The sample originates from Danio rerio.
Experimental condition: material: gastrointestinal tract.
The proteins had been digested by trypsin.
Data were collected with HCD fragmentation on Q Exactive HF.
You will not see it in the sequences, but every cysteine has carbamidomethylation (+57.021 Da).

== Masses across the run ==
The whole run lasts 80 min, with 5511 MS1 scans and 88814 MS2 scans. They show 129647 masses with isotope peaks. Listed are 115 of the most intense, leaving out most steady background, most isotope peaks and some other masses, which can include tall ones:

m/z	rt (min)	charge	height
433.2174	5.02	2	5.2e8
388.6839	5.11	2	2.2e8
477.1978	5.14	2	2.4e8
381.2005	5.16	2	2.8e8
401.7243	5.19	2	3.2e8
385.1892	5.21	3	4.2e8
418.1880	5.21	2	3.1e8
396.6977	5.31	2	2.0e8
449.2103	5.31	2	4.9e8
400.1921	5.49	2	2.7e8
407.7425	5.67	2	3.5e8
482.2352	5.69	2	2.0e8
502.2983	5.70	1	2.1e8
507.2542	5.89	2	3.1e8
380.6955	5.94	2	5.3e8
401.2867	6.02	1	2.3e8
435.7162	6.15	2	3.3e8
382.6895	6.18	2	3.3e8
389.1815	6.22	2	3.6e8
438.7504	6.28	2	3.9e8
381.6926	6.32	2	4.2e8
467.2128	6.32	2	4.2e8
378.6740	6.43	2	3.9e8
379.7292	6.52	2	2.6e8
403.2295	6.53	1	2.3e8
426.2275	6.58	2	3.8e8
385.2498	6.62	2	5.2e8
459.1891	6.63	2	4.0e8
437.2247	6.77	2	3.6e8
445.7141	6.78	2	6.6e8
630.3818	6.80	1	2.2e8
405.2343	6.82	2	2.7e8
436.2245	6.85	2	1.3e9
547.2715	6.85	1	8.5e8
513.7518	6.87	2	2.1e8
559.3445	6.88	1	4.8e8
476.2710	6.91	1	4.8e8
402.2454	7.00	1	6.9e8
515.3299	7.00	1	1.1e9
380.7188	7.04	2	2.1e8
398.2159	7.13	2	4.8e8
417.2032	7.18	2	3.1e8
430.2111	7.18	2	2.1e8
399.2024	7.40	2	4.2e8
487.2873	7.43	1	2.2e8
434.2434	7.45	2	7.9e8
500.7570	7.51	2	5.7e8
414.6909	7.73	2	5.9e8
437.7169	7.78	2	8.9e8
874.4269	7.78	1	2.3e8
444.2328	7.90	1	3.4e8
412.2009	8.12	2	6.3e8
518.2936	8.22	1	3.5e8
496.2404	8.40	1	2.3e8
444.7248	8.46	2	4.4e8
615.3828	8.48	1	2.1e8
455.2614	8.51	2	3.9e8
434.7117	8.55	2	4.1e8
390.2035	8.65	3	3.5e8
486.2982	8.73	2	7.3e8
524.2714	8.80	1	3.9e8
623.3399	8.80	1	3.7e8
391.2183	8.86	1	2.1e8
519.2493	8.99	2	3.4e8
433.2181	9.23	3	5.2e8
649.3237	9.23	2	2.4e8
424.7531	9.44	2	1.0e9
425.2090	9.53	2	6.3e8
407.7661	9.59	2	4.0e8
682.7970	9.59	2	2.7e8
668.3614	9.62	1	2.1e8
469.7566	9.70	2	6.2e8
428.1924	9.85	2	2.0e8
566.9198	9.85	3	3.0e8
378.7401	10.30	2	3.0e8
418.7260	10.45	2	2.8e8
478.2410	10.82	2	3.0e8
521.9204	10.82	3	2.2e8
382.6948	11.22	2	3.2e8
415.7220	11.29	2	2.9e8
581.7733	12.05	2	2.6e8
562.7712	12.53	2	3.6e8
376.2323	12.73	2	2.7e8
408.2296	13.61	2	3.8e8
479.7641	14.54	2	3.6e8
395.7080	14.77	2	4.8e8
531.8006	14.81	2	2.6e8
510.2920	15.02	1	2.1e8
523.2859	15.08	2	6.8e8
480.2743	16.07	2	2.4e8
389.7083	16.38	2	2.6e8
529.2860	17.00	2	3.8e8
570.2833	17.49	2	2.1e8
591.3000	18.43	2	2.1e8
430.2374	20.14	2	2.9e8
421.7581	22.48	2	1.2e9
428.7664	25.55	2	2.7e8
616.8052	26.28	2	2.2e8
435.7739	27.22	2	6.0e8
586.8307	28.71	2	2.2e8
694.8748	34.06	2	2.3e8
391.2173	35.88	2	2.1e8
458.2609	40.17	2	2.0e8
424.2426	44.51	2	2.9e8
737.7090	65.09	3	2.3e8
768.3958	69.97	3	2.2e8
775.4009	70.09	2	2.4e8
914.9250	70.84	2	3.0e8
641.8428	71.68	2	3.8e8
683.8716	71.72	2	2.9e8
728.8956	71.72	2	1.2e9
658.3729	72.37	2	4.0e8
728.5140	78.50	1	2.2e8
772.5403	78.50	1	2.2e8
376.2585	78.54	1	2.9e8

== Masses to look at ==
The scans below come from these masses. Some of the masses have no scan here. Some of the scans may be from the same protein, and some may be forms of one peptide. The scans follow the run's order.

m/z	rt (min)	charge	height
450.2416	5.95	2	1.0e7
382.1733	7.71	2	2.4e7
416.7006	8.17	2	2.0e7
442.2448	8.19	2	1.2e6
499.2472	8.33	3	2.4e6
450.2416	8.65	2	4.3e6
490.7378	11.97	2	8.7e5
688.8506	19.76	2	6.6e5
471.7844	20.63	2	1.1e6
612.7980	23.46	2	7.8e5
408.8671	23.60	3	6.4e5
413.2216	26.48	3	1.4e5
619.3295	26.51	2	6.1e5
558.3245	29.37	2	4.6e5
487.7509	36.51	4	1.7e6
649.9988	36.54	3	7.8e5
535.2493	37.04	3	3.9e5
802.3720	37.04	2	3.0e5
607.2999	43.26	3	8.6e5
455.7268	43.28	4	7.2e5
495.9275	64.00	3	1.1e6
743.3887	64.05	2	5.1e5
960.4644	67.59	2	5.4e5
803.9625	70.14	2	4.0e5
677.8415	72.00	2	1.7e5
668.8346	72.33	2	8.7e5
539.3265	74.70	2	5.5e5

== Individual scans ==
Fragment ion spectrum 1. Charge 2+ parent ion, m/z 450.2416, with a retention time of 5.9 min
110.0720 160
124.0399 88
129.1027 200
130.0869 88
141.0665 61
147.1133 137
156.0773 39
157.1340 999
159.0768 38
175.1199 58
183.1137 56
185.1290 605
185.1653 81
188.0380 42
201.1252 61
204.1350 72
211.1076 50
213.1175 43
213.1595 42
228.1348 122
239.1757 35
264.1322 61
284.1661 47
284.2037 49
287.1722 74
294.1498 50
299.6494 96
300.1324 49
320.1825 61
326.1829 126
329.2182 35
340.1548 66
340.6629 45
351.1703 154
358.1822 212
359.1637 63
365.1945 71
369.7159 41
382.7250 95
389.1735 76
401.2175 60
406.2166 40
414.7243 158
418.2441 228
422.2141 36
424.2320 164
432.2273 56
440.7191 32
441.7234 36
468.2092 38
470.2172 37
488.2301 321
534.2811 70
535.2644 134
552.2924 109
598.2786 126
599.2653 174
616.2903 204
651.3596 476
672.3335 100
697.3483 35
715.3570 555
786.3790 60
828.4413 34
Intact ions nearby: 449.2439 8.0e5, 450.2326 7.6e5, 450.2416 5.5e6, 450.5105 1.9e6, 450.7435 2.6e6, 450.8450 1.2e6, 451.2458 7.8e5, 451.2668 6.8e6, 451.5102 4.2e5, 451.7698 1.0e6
Assignment: ALVQHGM[Oxidation]K, near certain, 99%
Source protein: a variant or close relative of Dehydrogenase/reductase SDR family member 11 (dhrs11b.2, F1QDB3)
Interpreted peaks: {"y1": 147.1133, "y2": 294.1498, "y3": 351.1703, "y4": 488.2301, "y5": 616.2903, "y6": 715.3570, "y6^2": 358.1822, "y7": 828.4413, "y7^2": 414.7243, "b2": 185.1290, "y1-H2O": 129.1027, "y1-NH3": 130.0869, "y3-CH4SO": 287.1722, "y4-CH4SO": 424.2320, "y4-H2O": 470.2172, "y5-CH4SO": 552.2924, "y5-NH3": 599.2653, "y5-NH3^2": 300.1324, "y6-CH4SO": 651.3596, "y6-CH4SO^2": 326.1829, "y7-CH4SO^2": 382.7250, "a2": 157.1340, "precursor-CH4SO^2": 418.2441, "internal-LV-CO": 185.1653, "internal-LV": 213.1595, "internal-VQ": 228.1348, "internal-VQH": 365.1945, "internal-VQHG": 422.2141, "imm. H": 110.0720}

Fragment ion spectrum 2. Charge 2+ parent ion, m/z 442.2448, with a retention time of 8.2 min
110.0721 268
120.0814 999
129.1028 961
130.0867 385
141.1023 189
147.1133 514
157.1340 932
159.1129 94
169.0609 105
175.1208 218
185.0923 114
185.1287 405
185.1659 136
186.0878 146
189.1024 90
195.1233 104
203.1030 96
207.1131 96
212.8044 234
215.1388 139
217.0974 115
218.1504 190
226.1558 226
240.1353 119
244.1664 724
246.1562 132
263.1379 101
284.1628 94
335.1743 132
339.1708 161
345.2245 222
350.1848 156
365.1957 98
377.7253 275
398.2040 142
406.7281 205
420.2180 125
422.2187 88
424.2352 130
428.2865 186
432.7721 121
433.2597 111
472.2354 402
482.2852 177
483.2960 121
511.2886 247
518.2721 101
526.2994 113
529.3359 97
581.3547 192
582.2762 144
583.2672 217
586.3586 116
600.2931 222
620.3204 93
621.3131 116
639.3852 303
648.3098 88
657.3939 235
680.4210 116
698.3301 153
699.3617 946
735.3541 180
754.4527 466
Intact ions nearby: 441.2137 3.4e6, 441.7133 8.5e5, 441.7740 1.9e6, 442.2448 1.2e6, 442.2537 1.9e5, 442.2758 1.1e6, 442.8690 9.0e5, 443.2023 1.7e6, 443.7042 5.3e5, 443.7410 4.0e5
Against scan 1, the neutral mass is about 15.99 Da lighter. Recurring here: scan 1's b2 and y1. Moved by the same mass, divided by the ion's charge: scan 1's y3 to 335.1743, y4 to 472.2354, y5 to 600.2931, y6 to 699.3617, y6^2 to 350.1848.
Assignment: ALVQHGMK, near certain, 99%
Source protein: a variant or close relative of Dehydrogenase/reductase SDR family member 11 (dhrs11b.2, F1QDB3)
Interpreted peaks: {"y1": 147.1133, "y3": 335.1743, "y4": 472.2354, "y5": 600.2931, "y6": 699.3617, "y6^2": 350.1848, "y7^2": 406.7281, "b2": 185.1287, "y1-H2O": 129.1028, "y1-NH3": 130.0867, "y5-NH3": 583.2672, "a2": 157.1340, "internal-VQH": 365.1957, "internal-VQHG": 422.2187, "imm. H": 110.0721}

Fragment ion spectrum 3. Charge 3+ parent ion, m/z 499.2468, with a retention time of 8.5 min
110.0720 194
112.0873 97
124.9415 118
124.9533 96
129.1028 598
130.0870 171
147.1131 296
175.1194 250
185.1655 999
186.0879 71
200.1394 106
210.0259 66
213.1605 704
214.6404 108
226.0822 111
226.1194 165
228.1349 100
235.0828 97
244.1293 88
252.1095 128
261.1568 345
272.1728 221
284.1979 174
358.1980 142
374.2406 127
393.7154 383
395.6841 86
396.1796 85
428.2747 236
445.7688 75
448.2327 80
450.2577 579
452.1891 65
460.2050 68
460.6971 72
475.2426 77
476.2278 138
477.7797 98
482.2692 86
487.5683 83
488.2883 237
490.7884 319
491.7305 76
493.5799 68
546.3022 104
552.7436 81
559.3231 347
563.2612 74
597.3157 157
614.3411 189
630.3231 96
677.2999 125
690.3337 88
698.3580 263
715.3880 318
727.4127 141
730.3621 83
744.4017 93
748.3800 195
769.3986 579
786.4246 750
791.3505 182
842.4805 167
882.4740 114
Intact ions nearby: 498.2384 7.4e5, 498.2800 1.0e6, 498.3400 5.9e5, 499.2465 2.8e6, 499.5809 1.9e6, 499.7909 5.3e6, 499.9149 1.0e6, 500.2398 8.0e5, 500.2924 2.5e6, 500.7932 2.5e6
Assignment: QNLHSNNEANINK, very likely, 90%
Source protein: Ferritin (wu:fa11g10, A0A8M9PFW3)
Interpreted peaks: {"y1": 147.1131, "y2": 261.1568, "y3": 374.2406, "y4": 488.2883, "y5": 559.3231, "y1-H2O": 129.1028, "y1-NH3": 130.0870, "y2-NH3": 244.1293, "b2-NH3": 226.0822, "b4-H2O": 475.2426, "b4-NH3": 476.2278, "b5-NH3": 563.2612, "b6-NH3": 677.2999, "b7-NH3": 791.3505, "b7-H2O^2": 395.6841, "b7-NH3^2": 396.1796, "b8-H2O^2": 460.2050, "b8-NH3^2": 460.6971, "b10-H2O^2": 552.7436, "precursor-NH3^3": 493.5799, "imm. H": 110.0720}

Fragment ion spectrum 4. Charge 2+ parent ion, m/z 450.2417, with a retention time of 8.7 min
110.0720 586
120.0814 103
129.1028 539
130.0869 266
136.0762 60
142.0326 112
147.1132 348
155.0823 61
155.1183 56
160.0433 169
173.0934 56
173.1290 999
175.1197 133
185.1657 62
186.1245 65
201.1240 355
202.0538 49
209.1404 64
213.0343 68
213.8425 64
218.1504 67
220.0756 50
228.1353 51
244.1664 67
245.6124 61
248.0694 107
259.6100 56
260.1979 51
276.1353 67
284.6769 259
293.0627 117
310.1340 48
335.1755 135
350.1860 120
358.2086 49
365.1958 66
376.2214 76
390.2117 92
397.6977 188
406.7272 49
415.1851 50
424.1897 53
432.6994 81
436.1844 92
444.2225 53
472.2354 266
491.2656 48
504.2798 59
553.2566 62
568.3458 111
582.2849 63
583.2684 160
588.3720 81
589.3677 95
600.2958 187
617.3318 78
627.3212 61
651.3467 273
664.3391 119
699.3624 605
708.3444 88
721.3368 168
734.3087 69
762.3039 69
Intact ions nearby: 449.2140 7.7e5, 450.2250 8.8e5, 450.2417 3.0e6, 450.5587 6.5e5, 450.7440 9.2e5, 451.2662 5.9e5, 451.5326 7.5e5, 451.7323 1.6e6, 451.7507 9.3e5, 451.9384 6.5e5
Assignment: SLVQHGMK, near certain, 99%
Source protein: Dehydrogenase/reductase SDR family member 11 (dhrs11b.2, F1QDB3)
Interpreted peaks: {"y1": 147.1132, "y3": 335.1755, "y4": 472.2354, "y5": 600.2958, "y6": 699.3624, "y6^2": 350.1860, "y7^2": 406.7272, "b2": 201.1240, "y1-H2O": 129.1028, "y1-NH3": 130.0869, "y5-NH3": 583.2684, "a2": 173.1290, "internal-VQ": 228.1353, "internal-VQH": 365.1958, "imm. H": 110.0720}

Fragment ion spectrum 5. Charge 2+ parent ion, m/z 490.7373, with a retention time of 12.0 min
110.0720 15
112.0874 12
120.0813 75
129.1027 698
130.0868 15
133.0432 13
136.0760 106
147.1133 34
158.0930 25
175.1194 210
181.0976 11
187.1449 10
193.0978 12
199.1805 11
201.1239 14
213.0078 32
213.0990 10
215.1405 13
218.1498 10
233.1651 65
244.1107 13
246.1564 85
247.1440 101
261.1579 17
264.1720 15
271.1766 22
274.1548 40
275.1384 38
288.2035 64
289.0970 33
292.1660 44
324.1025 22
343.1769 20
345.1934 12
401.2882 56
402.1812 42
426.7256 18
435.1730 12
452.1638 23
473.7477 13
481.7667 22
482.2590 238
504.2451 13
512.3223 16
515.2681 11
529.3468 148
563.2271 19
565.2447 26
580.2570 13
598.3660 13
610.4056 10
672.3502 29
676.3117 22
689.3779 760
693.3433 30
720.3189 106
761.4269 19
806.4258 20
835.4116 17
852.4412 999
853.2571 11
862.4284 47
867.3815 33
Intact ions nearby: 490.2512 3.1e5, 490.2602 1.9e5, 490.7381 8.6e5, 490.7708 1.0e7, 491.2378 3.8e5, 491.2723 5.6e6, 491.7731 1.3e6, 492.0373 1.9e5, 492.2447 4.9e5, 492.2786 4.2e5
Assignment: LFSENQDK, very likely, 90%
Source protein: a variant or close relative of Dehydrogenase/reductase SDR family member 11 (dhrs11b.2, F1QDB3)
Interpreted peaks: {"y1": 147.1133, "y4": 504.2451, "y6": 720.3189, "y7": 867.3815, "b2": 261.1579, "y1-H2O": 129.1027, "y1-NH3": 130.0868, "y4-NH3^2": 244.1107, "a2": 233.1651, "imm. F": 120.0813}

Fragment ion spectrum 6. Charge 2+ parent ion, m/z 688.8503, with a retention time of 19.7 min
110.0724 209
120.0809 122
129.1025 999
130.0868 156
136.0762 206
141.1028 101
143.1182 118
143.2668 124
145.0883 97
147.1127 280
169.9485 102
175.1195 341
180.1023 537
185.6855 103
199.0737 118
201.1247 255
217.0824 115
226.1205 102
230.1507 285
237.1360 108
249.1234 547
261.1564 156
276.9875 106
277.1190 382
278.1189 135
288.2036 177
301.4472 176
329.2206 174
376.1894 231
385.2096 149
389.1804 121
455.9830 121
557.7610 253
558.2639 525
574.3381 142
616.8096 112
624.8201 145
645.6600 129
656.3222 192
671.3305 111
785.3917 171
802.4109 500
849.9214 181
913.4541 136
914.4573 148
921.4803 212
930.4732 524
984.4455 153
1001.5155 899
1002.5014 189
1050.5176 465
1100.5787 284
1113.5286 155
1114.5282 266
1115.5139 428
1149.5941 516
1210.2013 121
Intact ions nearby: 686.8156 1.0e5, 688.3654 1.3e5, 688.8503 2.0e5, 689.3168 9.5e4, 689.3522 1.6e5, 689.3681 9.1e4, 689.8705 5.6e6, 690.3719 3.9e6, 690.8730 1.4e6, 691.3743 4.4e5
Assignment: EFVAQNNSAQIR, near certain, 98%
Source protein: Protein VAC14 homolog (vac14, Q66L58)
Interpreted peaks: {"y1": 175.1195, "y2": 288.2036, "y5": 574.3381, "y7": 802.4109, "y8": 930.4732, "y9": 1001.5155, "y10": 1100.5787, "b2": 277.1190, "b3": 376.1894, "y7-NH3": 785.3917, "y8-NH3": 913.4541, "b5-NH3": 558.2639, "a2": 249.1234, "imm. F": 120.0809, "y8-NH3 iso1": 914.4573}

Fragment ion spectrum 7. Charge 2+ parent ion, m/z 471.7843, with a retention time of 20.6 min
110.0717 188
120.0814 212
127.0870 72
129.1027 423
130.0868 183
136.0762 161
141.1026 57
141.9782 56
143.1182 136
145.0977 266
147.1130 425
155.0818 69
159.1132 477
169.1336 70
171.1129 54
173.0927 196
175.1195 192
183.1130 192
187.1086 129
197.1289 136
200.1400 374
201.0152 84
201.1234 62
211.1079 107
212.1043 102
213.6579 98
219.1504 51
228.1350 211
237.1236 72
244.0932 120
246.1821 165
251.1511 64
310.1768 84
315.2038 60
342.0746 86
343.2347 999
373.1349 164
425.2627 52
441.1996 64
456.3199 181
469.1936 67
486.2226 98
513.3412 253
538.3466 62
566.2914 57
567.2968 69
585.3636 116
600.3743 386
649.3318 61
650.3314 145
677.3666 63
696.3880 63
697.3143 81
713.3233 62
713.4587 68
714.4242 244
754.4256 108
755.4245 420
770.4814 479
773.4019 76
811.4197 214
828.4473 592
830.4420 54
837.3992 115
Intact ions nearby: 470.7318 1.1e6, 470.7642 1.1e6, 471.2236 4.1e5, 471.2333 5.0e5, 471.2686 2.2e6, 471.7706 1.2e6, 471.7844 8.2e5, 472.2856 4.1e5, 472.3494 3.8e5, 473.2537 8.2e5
Assignment: ATGISPGIVK, near certain, 98%
Source protein: Dehydrogenase/reductase SDR family member 11 (dhrs11b.2, F1QDB3)
Interpreted peaks: {"y1": 147.1130, "y2": 246.1821, "y5": 513.3412, "y6": 600.3743, "y7": 713.4587, "y8": 770.4814, "b2": 173.0927, "y1-H2O": 129.1027, "y1-NH3": 130.0868, "b2-H2O": 155.0818, "b3-H2O": 212.1043, "b7-H2O": 566.2914, "a2": 145.0977}
Probable second peptide in the scan: INEEIPVK, 2+, precursor 471.27. Ions: b2 228.1350, y3 343.2347, y4 456.3199, b4 486.2226, y5 585.3636, y7 828.4473

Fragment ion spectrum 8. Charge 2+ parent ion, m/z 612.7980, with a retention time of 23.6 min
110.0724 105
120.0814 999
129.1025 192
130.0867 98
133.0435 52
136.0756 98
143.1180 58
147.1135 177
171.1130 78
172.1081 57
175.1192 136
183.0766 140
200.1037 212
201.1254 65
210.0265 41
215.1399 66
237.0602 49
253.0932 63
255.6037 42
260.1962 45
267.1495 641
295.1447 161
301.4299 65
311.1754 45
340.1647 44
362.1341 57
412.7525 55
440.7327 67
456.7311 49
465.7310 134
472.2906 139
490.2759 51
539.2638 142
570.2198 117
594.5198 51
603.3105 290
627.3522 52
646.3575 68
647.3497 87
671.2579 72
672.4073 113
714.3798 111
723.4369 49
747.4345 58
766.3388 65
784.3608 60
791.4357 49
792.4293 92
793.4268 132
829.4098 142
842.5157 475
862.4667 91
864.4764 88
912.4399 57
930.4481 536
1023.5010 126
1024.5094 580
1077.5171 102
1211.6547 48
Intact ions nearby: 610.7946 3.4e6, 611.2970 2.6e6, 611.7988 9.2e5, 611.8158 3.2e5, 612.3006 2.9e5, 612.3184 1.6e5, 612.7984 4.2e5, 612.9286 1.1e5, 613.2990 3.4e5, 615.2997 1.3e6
Assignment: FFTDSHETIK, near certain, 99%
Source protein: Ferritin (wu:fa11g10, A0A8M9PFW3)
Interpreted peaks: {"y1": 147.1135, "y2": 260.1962, "y5": 627.3522, "y6": 714.3798, "y7": 829.4098, "y8": 930.4481, "y8^2": 465.7310, "y9": 1077.5171, "y9^2": 539.2638, "b2": 295.1447, "y1-H2O": 129.1025, "y1-NH3": 130.0867, "y8-H2O": 912.4399, "y8-H2O^2": 456.7311, "a2": 267.1495, "internal-TI": 215.1399, "imm. H": 110.0724, "imm. F": 120.0814}

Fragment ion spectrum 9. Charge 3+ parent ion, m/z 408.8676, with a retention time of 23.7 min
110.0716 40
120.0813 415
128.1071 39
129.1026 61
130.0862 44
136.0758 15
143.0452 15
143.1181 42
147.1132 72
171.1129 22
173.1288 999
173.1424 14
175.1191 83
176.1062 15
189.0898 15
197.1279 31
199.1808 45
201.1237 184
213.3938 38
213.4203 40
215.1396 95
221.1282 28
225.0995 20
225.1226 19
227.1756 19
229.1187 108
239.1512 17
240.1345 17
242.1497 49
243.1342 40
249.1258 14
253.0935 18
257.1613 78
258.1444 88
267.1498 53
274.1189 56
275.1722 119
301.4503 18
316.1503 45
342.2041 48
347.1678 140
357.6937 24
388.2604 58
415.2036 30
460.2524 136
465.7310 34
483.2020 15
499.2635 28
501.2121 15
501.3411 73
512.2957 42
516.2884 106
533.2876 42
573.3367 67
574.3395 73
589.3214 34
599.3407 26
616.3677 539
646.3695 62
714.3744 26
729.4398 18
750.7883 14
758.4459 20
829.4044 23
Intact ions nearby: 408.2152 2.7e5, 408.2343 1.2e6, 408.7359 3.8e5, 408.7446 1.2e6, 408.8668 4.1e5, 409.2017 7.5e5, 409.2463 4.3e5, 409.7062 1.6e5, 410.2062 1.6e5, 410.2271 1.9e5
The same neutral mass as scan 8, in a different charge state and at about the same time. Shared peaks include that scan's y1, y6, y7 and y8^2.
Assignment: FFTDSHETIK, near certain, 99%
Source protein: Ferritin (wu:fa11g10, A0A8M9PFW3)
Interpreted peaks: {"y1": 147.1132, "y6": 714.3744, "y6^2": 357.6937, "y7": 829.4044, "y7^2": 415.2036, "y8^2": 465.7310, "b8^2": 483.2020, "y1-H2O": 129.1026, "y1-NH3": 130.0862, "a2": 267.1498, "imm. H": 110.0716, "imm. F": 120.0813}

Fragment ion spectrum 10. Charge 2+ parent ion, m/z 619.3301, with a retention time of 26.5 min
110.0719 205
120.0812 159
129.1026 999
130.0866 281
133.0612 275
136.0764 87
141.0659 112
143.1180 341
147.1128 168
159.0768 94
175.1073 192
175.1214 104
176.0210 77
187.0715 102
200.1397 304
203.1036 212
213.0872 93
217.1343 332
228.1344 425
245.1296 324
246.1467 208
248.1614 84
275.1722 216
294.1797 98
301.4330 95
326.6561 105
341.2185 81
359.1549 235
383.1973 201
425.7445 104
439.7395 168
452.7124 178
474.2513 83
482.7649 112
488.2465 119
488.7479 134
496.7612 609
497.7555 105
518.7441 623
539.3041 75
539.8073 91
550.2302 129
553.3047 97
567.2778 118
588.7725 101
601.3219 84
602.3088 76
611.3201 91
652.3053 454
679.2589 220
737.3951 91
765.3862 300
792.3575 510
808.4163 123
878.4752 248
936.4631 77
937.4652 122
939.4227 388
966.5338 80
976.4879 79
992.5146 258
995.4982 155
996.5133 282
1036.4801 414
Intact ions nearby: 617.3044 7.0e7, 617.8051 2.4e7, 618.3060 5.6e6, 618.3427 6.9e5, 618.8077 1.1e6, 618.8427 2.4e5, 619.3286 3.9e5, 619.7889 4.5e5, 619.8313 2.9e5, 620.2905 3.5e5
Assignment: KVDDGHIININ, near certain, 99%
Source protein: Dehydrogenase/reductase SDR family member 11 (dhrs11b.2, F1QDB3)
Interpreted peaks: {"y1": 133.0612, "y2": 246.1467, "b6": 652.3053, "b6^2": 326.6561, "b7": 765.3862, "b7^2": 383.1973, "b8": 878.4752, "b8^2": 439.7395, "b9": 992.5146, "b9^2": 496.7612, "b10^2": 553.3047, "y2-H2O": 228.1344, "b9-NH3^2": 488.2465, "a7": 737.3951, "internal-IIN": 341.2185, "imm. H": 110.0719, "b9-NH3^2 iso1": 488.7479}

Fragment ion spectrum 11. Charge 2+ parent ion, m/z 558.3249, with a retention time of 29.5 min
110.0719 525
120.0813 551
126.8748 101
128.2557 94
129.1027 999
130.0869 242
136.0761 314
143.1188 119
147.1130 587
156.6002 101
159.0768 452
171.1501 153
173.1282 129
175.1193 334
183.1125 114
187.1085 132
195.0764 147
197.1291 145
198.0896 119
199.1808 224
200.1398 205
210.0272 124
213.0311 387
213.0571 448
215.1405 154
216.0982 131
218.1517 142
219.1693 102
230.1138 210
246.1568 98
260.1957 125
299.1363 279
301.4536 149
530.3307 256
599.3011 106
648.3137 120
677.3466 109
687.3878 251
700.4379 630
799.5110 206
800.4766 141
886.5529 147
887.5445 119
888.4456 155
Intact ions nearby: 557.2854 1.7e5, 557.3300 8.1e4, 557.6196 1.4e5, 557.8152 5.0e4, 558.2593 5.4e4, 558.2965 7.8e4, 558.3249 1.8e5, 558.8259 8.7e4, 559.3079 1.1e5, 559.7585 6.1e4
Assignment: TGASVGIGAAIAK, near certain, 99%
Source protein: Dehydrogenase/reductase SDR family member 11 (dhrs11b.2, F1QDB3)
Interpreted peaks: {"y1": 147.1130, "y2": 218.1517, "y6": 530.3307, "y8": 700.4379, "y9": 799.5110, "b2": 159.0768, "b3": 230.1138, "y1-H2O": 129.1027, "y1-NH3": 130.0869, "y2-H2O": 200.1398, "b4-H2O": 299.1363, "internal-GAS-H2O": 198.0896, "internal-GAS": 216.0982}

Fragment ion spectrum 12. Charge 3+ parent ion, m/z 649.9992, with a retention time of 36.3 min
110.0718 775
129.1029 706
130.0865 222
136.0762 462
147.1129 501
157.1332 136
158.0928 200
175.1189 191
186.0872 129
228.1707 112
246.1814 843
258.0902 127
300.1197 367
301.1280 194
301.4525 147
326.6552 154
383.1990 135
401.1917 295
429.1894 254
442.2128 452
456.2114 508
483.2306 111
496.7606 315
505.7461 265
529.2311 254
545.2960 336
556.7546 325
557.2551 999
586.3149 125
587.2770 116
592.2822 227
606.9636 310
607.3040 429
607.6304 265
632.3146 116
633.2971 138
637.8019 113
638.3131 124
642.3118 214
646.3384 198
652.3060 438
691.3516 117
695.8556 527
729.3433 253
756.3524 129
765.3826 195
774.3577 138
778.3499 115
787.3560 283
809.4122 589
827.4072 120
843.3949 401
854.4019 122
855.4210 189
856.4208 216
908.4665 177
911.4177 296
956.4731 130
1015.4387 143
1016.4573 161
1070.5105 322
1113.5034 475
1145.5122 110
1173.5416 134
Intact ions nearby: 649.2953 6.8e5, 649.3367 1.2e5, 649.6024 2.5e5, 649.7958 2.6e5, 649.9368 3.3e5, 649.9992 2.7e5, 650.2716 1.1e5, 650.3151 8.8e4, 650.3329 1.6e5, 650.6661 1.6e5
Against scan 10, the neutral mass is about 710.33 Da heavier. Shared peaks include that scan's b6, b6^2, b7, b7^2 and b9^2. Moved by the same mass: scan 10's y1 to 843.3949 (y7 here), y2 to 956.4731 (y8 here).
Assignment: KVDDGHIININSICGHR, near certain, 99%
Source protein: Dehydrogenase/reductase SDR family member 11 (dhrs11b.2, F1QDB3)
Interpreted peaks: {"y1": 175.1189, "y4": 529.2311, "y5": 642.3118, "y6": 729.3433, "y7": 843.3949, "y8": 956.4731, "y9": 1070.5105, "y16^3": 607.3040, "b2": 228.1707, "b6": 652.3060, "b6^2": 326.6552, "b7": 765.3826, "b7^2": 383.1990, "b9^2": 496.7606, "y1-NH3": 158.0928, "imm. H": 110.0718}

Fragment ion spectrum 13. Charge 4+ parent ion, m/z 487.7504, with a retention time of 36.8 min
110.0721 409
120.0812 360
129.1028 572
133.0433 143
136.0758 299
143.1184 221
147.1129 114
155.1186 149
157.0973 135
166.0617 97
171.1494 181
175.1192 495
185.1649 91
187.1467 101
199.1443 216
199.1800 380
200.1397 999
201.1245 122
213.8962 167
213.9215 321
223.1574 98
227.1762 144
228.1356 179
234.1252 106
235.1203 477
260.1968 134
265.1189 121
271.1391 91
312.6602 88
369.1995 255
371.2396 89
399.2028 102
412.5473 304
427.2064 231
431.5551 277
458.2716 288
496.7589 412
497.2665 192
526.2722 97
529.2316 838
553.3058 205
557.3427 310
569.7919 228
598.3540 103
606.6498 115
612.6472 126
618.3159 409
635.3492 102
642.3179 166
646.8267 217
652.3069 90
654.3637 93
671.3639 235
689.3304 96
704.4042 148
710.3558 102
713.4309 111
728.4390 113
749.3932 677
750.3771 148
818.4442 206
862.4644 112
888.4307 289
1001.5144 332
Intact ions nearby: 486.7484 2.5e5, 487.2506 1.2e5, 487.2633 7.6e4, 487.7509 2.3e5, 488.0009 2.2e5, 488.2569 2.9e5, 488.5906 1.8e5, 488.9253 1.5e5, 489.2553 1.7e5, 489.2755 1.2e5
Same neutral mass as scan 12, in a different charge state. Shared peaks include that scan's b6, b9^2, y1, y4 and y5.
Assignment: KVDDGHIININSICGHR, very likely, 90%
Source protein: Dehydrogenase/reductase SDR family member 11 (dhrs11b.2, F1QDB3)
Interpreted peaks: {"y1": 175.1192, "y3": 369.1995, "y4": 529.2316, "y4^2": 265.1189, "y5": 642.3179, "b6": 652.3069, "b9^2": 496.7589, "b10^2": 553.3058, "imm. H": 110.0721, "imm. C(cam)": 133.0433}

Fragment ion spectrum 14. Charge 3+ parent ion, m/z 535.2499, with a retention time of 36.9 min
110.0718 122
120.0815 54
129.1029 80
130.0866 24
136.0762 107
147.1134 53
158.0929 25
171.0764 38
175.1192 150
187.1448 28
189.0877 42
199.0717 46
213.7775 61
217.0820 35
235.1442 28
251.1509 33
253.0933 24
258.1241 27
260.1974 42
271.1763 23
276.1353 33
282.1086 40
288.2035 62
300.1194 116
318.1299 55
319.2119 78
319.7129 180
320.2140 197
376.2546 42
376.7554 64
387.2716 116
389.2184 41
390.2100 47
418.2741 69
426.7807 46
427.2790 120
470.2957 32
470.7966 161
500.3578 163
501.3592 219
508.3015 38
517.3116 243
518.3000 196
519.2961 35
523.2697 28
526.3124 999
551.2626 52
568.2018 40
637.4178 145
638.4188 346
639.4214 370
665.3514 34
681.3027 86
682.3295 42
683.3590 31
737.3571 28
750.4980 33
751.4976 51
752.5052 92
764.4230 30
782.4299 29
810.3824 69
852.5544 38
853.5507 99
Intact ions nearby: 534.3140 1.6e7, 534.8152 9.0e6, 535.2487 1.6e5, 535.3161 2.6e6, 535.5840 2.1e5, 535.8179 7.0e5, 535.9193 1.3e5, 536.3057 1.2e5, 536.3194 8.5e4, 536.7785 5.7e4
Assignment: DHAEDLLEYQNTR, very likely, 90%
Source protein: Ferritin (wu:fa11g10, A0A8M9PFW3)
Interpreted peaks: {"y1": 175.1192, "y3": 390.2100, "y6": 810.3824, "b2": 253.0933, "b5": 568.2018, "y1-NH3": 158.0929, "imm. H": 110.0718, "imm. Y": 136.0762}

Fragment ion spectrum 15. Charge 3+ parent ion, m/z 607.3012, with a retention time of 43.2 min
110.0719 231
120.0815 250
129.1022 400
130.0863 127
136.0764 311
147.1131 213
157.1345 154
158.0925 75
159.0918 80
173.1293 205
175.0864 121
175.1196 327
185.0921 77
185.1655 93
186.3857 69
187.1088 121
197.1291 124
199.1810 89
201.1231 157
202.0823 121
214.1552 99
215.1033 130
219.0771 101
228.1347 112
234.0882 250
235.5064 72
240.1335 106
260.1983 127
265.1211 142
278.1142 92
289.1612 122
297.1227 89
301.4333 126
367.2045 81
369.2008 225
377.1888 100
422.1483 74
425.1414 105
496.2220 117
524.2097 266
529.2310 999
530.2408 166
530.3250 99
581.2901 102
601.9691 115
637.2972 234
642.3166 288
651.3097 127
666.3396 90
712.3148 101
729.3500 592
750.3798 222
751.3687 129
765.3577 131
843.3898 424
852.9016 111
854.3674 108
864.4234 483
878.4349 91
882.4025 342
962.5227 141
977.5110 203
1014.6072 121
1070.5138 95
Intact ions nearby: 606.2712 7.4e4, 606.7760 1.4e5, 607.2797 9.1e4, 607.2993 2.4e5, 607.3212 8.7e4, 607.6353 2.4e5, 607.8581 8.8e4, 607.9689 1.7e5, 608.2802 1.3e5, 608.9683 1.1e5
Relative to scan 13, this peptide measures about 128.09 Da lighter. The peaks in common include scan 13's y1, y3, y4, y4^2 and y5. Moved by the same mass: that scan's b6 to 524.2097 (b5 here).
Assignment: VDDGHIININSICGHR, near certain, 99%
Source protein: Dehydrogenase/reductase SDR family member 11 (dhrs11b.2, F1QDB3)
Interpreted peaks: {"y1": 175.1196, "y3": 369.2008, "y4": 529.2310, "y4^2": 265.1211, "y5": 642.3166, "y6": 729.3500, "y7": 843.3898, "y9": 1070.5138, "b2": 215.1033, "b5": 524.2097, "b6": 637.2972, "b7": 750.3798, "b8": 864.4234, "b9": 977.5110, "y1-NH3": 158.0925, "y6-NH3": 712.3148, "a2": 187.1088, "internal-SI-CO": 173.1293, "internal-SI": 201.1231, "internal-NS": 202.0823, "internal-IN": 228.1347, "internal-DDGH": 425.1414, "imm. H": 110.0719}

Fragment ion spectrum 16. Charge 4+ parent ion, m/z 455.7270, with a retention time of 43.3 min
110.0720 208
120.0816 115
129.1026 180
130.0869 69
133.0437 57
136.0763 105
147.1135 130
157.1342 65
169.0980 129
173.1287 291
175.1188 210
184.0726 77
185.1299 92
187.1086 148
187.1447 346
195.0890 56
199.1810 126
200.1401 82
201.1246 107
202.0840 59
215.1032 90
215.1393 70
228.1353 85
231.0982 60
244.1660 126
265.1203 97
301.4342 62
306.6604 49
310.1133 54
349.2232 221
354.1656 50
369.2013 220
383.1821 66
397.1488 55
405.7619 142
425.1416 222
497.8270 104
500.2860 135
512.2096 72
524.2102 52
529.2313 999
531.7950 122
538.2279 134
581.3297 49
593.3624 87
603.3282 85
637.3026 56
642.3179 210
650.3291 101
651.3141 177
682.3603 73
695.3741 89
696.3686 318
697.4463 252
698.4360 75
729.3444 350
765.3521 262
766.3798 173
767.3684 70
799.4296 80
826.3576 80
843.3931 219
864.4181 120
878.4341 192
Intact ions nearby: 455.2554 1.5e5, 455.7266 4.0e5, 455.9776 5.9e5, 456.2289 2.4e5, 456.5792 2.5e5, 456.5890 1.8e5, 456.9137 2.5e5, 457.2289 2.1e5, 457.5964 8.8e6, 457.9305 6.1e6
The same neutral mass as scan 15, at another charge and at about the same time. Shared peaks include scan 15's b8, y1, y3, y4, y4^2, y5, y6 and y7.
Assignment: VDDGHIININSICGHR, near certain, 99%
Source protein: Dehydrogenase/reductase SDR family member 11 (dhrs11b.2, F1QDB3)
Interpreted peaks: {"y1": 175.1188, "y3": 369.2013, "y4": 529.2313, "y4^2": 265.1203, "y5": 642.3179, "y6": 729.3444, "y7": 843.3931, "b2": 215.1032, "b5": 524.2102, "b6": 637.3026, "b8": 864.4181, "y4-NH3": 512.2096, "y7-NH3": 826.3576, "a2": 187.1086, "internal-DGH": 310.1133, "internal-DDGH": 425.1416, "imm. H": 110.0720, "imm. C(cam)": 133.0437}

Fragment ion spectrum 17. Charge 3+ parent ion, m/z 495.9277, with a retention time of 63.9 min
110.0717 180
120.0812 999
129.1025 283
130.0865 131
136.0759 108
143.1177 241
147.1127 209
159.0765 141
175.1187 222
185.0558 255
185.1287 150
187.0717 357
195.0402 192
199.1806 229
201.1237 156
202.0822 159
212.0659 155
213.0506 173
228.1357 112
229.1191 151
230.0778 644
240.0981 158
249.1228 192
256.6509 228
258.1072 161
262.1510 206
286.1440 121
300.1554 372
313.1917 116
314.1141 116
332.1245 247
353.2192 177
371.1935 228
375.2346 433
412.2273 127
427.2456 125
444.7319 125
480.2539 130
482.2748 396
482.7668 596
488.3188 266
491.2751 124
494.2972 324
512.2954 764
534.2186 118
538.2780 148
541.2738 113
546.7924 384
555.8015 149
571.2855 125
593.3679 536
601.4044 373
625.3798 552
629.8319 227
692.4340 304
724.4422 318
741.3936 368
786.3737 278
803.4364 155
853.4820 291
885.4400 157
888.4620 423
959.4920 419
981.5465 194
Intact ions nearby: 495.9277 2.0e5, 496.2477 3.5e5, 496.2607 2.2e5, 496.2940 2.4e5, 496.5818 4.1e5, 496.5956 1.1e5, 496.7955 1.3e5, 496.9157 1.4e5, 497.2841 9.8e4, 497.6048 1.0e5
Assignment: GGIDALAFSLEHQK, near certain, 99%
Source protein: Ferritin (wu:fa11g10, A0A8M9PFW3)
Interpreted peaks: {"y1": 147.1127, "y3": 412.2273, "y4": 541.2738, "y6": 741.3936, "y6^2": 371.1935, "y7": 888.4620, "y7^2": 444.7319, "y8": 959.4920, "y8^2": 480.2539, "y11^2": 629.8319, "b3": 228.1357, "y1-H2O": 129.1025, "y1-NH3": 130.0865, "internal-IDA": 300.1554, "imm. H": 110.0717, "imm. F": 120.0812}

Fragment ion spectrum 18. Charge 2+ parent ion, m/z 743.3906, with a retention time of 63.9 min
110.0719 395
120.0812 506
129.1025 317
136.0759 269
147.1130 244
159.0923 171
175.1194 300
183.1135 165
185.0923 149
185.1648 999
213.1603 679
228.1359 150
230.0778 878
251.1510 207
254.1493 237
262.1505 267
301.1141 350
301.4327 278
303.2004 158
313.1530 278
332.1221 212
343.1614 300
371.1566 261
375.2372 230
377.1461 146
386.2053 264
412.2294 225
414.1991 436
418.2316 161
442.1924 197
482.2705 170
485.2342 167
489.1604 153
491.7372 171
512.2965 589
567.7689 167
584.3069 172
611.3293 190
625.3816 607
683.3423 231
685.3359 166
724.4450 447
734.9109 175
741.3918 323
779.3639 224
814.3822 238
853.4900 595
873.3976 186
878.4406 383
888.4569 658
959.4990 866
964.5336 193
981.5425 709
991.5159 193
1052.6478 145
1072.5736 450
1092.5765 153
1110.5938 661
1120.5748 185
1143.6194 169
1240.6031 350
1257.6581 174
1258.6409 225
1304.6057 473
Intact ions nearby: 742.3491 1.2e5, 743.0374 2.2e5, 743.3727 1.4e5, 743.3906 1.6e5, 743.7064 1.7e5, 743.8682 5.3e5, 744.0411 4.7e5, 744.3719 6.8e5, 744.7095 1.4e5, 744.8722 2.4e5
The same neutral mass as scan 17, in a different charge state and at about the same time. Recurring here: scan 17's b3, y1, y3, y6, y7 and y8.
Assignment: GGIDALAFSLEHQK, near certain, 99%
Source protein: Ferritin (wu:fa11g10, A0A8M9PFW3)
Interpreted peaks: {"y1": 147.1130, "y3": 412.2294, "y6": 741.3918, "y7": 888.4569, "y8": 959.4990, "y9": 1072.5736, "y10": 1143.6194, "y11": 1258.6409, "b3": 228.1359, "b4": 343.1614, "b5": 414.1991, "y1-H2O": 129.1025, "a5": 386.2053, "imm. H": 110.0719, "imm. F": 120.0812}

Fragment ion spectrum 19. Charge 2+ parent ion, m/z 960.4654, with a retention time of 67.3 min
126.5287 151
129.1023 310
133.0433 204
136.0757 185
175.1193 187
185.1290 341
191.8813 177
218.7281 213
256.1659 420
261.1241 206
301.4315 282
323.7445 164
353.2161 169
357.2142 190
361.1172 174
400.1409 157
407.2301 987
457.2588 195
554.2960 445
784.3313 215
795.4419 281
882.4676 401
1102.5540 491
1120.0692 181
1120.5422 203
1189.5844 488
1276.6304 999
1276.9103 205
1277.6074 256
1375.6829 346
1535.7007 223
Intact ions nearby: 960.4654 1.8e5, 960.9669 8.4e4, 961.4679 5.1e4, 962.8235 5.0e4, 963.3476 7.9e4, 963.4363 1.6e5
Assignment: LAAECVSSGYSGALFPYK, near certain, 99%
Source protein: Dehydrogenase/reductase SDR family member 11 (dhrs11b.2, F1QDB3)
Interpreted peaks: {"y3": 407.2301, "y4": 554.2960, "y7": 795.4419, "y8": 882.4676, "y10": 1102.5540, "y11": 1189.5844, "y12": 1276.6304, "y13": 1375.6829, "y14": 1535.7007, "b2": 185.1290, "b3": 256.1659, "y1-H2O": 129.1023, "internal-PY": 261.1241, "internal-AEC": 361.1172, "imm. C(cam)": 133.0433, "imm. Y": 136.0757}

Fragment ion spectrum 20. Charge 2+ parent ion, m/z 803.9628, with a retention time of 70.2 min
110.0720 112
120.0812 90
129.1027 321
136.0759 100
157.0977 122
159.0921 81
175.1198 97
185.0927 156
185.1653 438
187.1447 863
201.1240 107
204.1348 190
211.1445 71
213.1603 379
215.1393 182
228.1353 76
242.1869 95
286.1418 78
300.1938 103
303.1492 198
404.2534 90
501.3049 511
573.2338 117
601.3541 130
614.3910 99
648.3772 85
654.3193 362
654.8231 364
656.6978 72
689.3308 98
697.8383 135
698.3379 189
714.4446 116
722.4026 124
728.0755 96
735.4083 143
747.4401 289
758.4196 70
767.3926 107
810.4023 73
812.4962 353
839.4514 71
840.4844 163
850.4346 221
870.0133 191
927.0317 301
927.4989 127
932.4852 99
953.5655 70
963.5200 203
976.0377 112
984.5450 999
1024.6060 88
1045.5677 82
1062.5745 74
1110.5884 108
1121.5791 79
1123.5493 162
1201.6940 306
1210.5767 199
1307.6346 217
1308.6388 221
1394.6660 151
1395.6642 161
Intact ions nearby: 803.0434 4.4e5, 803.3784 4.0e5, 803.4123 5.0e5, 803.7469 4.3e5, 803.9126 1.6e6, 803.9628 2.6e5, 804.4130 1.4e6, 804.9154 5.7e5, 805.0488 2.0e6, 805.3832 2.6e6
Assignment: INNAGLALPEPLLSGK, likely, 70%; INNAGLALPELPLSGK, long shot, 5%
Source protein: Dehydrogenase/reductase SDR family member 11 (dhrs11b.2, F1QDB3), if the peptide is right
Interpreted peaks (top candidate): {"y2": 204.1348, "y4": 404.2534, "y6": 614.3910, "y8": 840.4844, "y9": 953.5655, "y10": 1024.6060, "b2": 228.1353, "y1-H2O": 129.1027}

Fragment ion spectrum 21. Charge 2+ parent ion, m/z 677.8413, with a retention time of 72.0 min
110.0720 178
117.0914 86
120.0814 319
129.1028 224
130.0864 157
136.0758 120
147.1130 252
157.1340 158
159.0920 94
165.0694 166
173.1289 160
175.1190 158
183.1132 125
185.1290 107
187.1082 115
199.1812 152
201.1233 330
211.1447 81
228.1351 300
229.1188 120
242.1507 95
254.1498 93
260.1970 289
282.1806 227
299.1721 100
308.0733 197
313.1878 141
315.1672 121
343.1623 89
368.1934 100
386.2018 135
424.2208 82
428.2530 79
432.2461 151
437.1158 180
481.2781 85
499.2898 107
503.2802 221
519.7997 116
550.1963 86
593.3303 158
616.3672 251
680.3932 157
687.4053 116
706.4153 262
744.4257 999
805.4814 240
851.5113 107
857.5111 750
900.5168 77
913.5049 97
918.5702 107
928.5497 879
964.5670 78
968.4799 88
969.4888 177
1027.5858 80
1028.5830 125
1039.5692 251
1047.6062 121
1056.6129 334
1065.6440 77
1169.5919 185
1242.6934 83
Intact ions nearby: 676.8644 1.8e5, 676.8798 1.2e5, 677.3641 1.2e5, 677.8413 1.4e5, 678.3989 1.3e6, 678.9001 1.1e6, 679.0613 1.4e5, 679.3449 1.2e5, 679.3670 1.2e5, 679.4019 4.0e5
Assignment: M[Oxidation]CELVLGEFLK, near certain, 99%
Source protein: Protein VAC14 homolog (vac14, Q66L58)
Interpreted peaks: {"y1": 147.1130, "y2": 260.1970, "y5": 593.3303, "y6": 706.4153, "y7": 805.4814, "y8": 918.5702, "y9": 1047.6062, "b2": 308.0733, "b3": 437.1158, "b4": 550.1963, "y1-H2O": 129.1028, "y1-NH3": 130.0864, "imm. F": 120.0814}
Probable second peptide in the scan: LSVQALGALAGDLK, 2+, precursor 678.40. Ions: b2 201.1233, b4 428.2530, y4 432.2461, b5 499.2898, y5 503.2802, y6 616.3672, y7 687.4053, y8 744.4257, y9 857.5111, y10 928.5497

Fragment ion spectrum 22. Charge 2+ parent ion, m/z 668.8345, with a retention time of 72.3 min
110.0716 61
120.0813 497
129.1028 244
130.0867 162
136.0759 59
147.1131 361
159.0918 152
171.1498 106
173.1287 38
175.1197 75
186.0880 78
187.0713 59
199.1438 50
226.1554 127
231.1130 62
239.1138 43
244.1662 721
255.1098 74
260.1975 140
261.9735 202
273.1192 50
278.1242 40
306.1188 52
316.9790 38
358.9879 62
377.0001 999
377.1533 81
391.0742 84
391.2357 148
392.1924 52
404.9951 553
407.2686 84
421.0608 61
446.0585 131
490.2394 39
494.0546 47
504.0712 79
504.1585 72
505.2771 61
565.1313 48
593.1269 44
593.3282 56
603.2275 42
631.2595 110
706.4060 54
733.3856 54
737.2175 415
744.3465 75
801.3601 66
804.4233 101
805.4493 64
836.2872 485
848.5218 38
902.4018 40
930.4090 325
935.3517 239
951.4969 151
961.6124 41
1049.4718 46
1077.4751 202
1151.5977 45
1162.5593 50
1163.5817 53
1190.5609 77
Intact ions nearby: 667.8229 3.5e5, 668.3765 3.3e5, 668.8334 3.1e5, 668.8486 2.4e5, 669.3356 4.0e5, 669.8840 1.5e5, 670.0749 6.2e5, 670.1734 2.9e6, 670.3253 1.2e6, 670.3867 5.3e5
Relative to scan 21, this peptide measures about 18.01 Da lighter. The peaks in common include scan 21's y1, y2 and y5.
Assignment: M[Oxidation]CE[Dehydrated]LVLGEFLK, very likely, 85%
Source protein: Protein VAC14 homolog (vac14, Q66L58)
Interpreted peaks: {"y1": 147.1131, "y2": 260.1975, "y3": 407.2686, "y5": 593.3282, "b5": 631.2595, "b6": 744.3465, "b7": 801.3601, "b8": 930.4090, "b9": 1077.4751, "b10": 1190.5609, "y1-H2O": 129.1028, "y1-NH3": 130.0867, "a10": 1162.5593, "imm. F": 120.0813}

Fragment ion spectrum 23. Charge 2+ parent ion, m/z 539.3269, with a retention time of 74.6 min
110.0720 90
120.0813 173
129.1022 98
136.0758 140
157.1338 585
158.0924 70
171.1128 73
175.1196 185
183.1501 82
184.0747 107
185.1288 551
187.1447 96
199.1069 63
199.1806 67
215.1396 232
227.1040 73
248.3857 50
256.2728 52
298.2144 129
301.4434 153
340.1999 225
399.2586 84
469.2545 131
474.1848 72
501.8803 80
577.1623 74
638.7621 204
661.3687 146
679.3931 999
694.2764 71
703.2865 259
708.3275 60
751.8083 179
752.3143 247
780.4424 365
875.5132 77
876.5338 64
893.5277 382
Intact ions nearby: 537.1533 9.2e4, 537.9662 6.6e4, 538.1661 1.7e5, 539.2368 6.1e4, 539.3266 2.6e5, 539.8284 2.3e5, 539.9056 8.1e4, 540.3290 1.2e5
Assignment: ALLTPIFFR, near certain, 99%
Source protein: Transmembrane protein 161A (tmem161a, Q0V947)
Interpreted peaks: {"y1": 175.1196, "y3": 469.2545, "y5": 679.3931, "y5^2": 340.1999, "y6": 780.4424, "y7": 893.5277, "b2": 185.1288, "b3": 298.2144, "b4": 399.2586, "y1-NH3": 158.0924, "y7-H2O": 875.5132, "a2": 157.1338, "internal-TP-CO": 171.1128, "internal-LT-CO": 187.1447, "internal-TP": 199.1069, "internal-LT": 215.1396, "imm. F": 120.0813}

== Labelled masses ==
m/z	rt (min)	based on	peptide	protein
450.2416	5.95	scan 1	ALVQHGM[Oxidation]K	a variant or close relative of dhrs11b.2
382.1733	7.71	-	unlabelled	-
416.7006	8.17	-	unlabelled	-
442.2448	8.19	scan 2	ALVQHGMK	a variant or close relative of dhrs11b.2
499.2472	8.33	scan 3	QNLHSNNEANINK	wu:fa11g10
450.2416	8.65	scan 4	SLVQHGMK	dhrs11b.2
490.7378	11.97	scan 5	LFSENQDK	a variant or close relative of dhrs11b.2
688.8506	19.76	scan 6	EFVAQNNSAQIR	vac14
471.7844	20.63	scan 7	ATGISPGIVK	dhrs11b.2
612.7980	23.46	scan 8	FFTDSHETIK	wu:fa11g10
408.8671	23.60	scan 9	FFTDSHETIK	wu:fa11g10
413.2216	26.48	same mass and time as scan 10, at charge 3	KVDDGHIININ	dhrs11b.2
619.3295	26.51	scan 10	KVDDGHIININ	dhrs11b.2
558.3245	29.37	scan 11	TGASVGIGAAIAK	dhrs11b.2
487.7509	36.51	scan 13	KVDDGHIININSICGHR	dhrs11b.2
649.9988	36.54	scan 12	KVDDGHIININSICGHR	dhrs11b.2
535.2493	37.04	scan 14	DHAEDLLEYQNTR	wu:fa11g10
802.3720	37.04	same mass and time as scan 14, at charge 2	DHAEDLLEYQNTR	wu:fa11g10
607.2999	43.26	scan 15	VDDGHIININSICGHR	dhrs11b.2
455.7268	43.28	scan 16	VDDGHIININSICGHR	dhrs11b.2
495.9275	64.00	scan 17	GGIDALAFSLEHQK	wu:fa11g10
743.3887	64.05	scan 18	GGIDALAFSLEHQK	wu:fa11g10
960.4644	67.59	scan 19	LAAECVSSGYSGALFPYK	dhrs11b.2
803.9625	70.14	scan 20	INNAGLALPEPLLSGK (uncertain)	dhrs11b.2, if the peptide is right
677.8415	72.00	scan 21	M[Oxidation]CELVLGEFLK	vac14
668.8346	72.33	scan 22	M[Oxidation]CE[Dehydrated]LVLGEFLK	vac14
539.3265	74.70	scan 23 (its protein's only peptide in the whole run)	ALLTPIFFR	tmem161a (rests on one peptide)

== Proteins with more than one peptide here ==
- Scans 1, 2, 4, 5, 7, 10, 11, 12, 13, 15, 16 and 19: 9 peptides of Dehydrogenase/reductase SDR family member 11 (dhrs11b.2, F1QDB3) or of its close relatives. Scan 20 may belong here too.
- Scans 3, 8, 9, 14, 17 and 18: 4 peptides of Ferritin (wu:fa11g10, A0A8M9PFW3). These scans cover residues 6-18, 60-72, 91-104 and 133-142 of its 179 residues.
- Scans 6, 21 and 22: 2 peptides of Protein VAC14 homolog (vac14, Q66L58). These scans cover residues 39-50 and 235-245 of its 771 residues.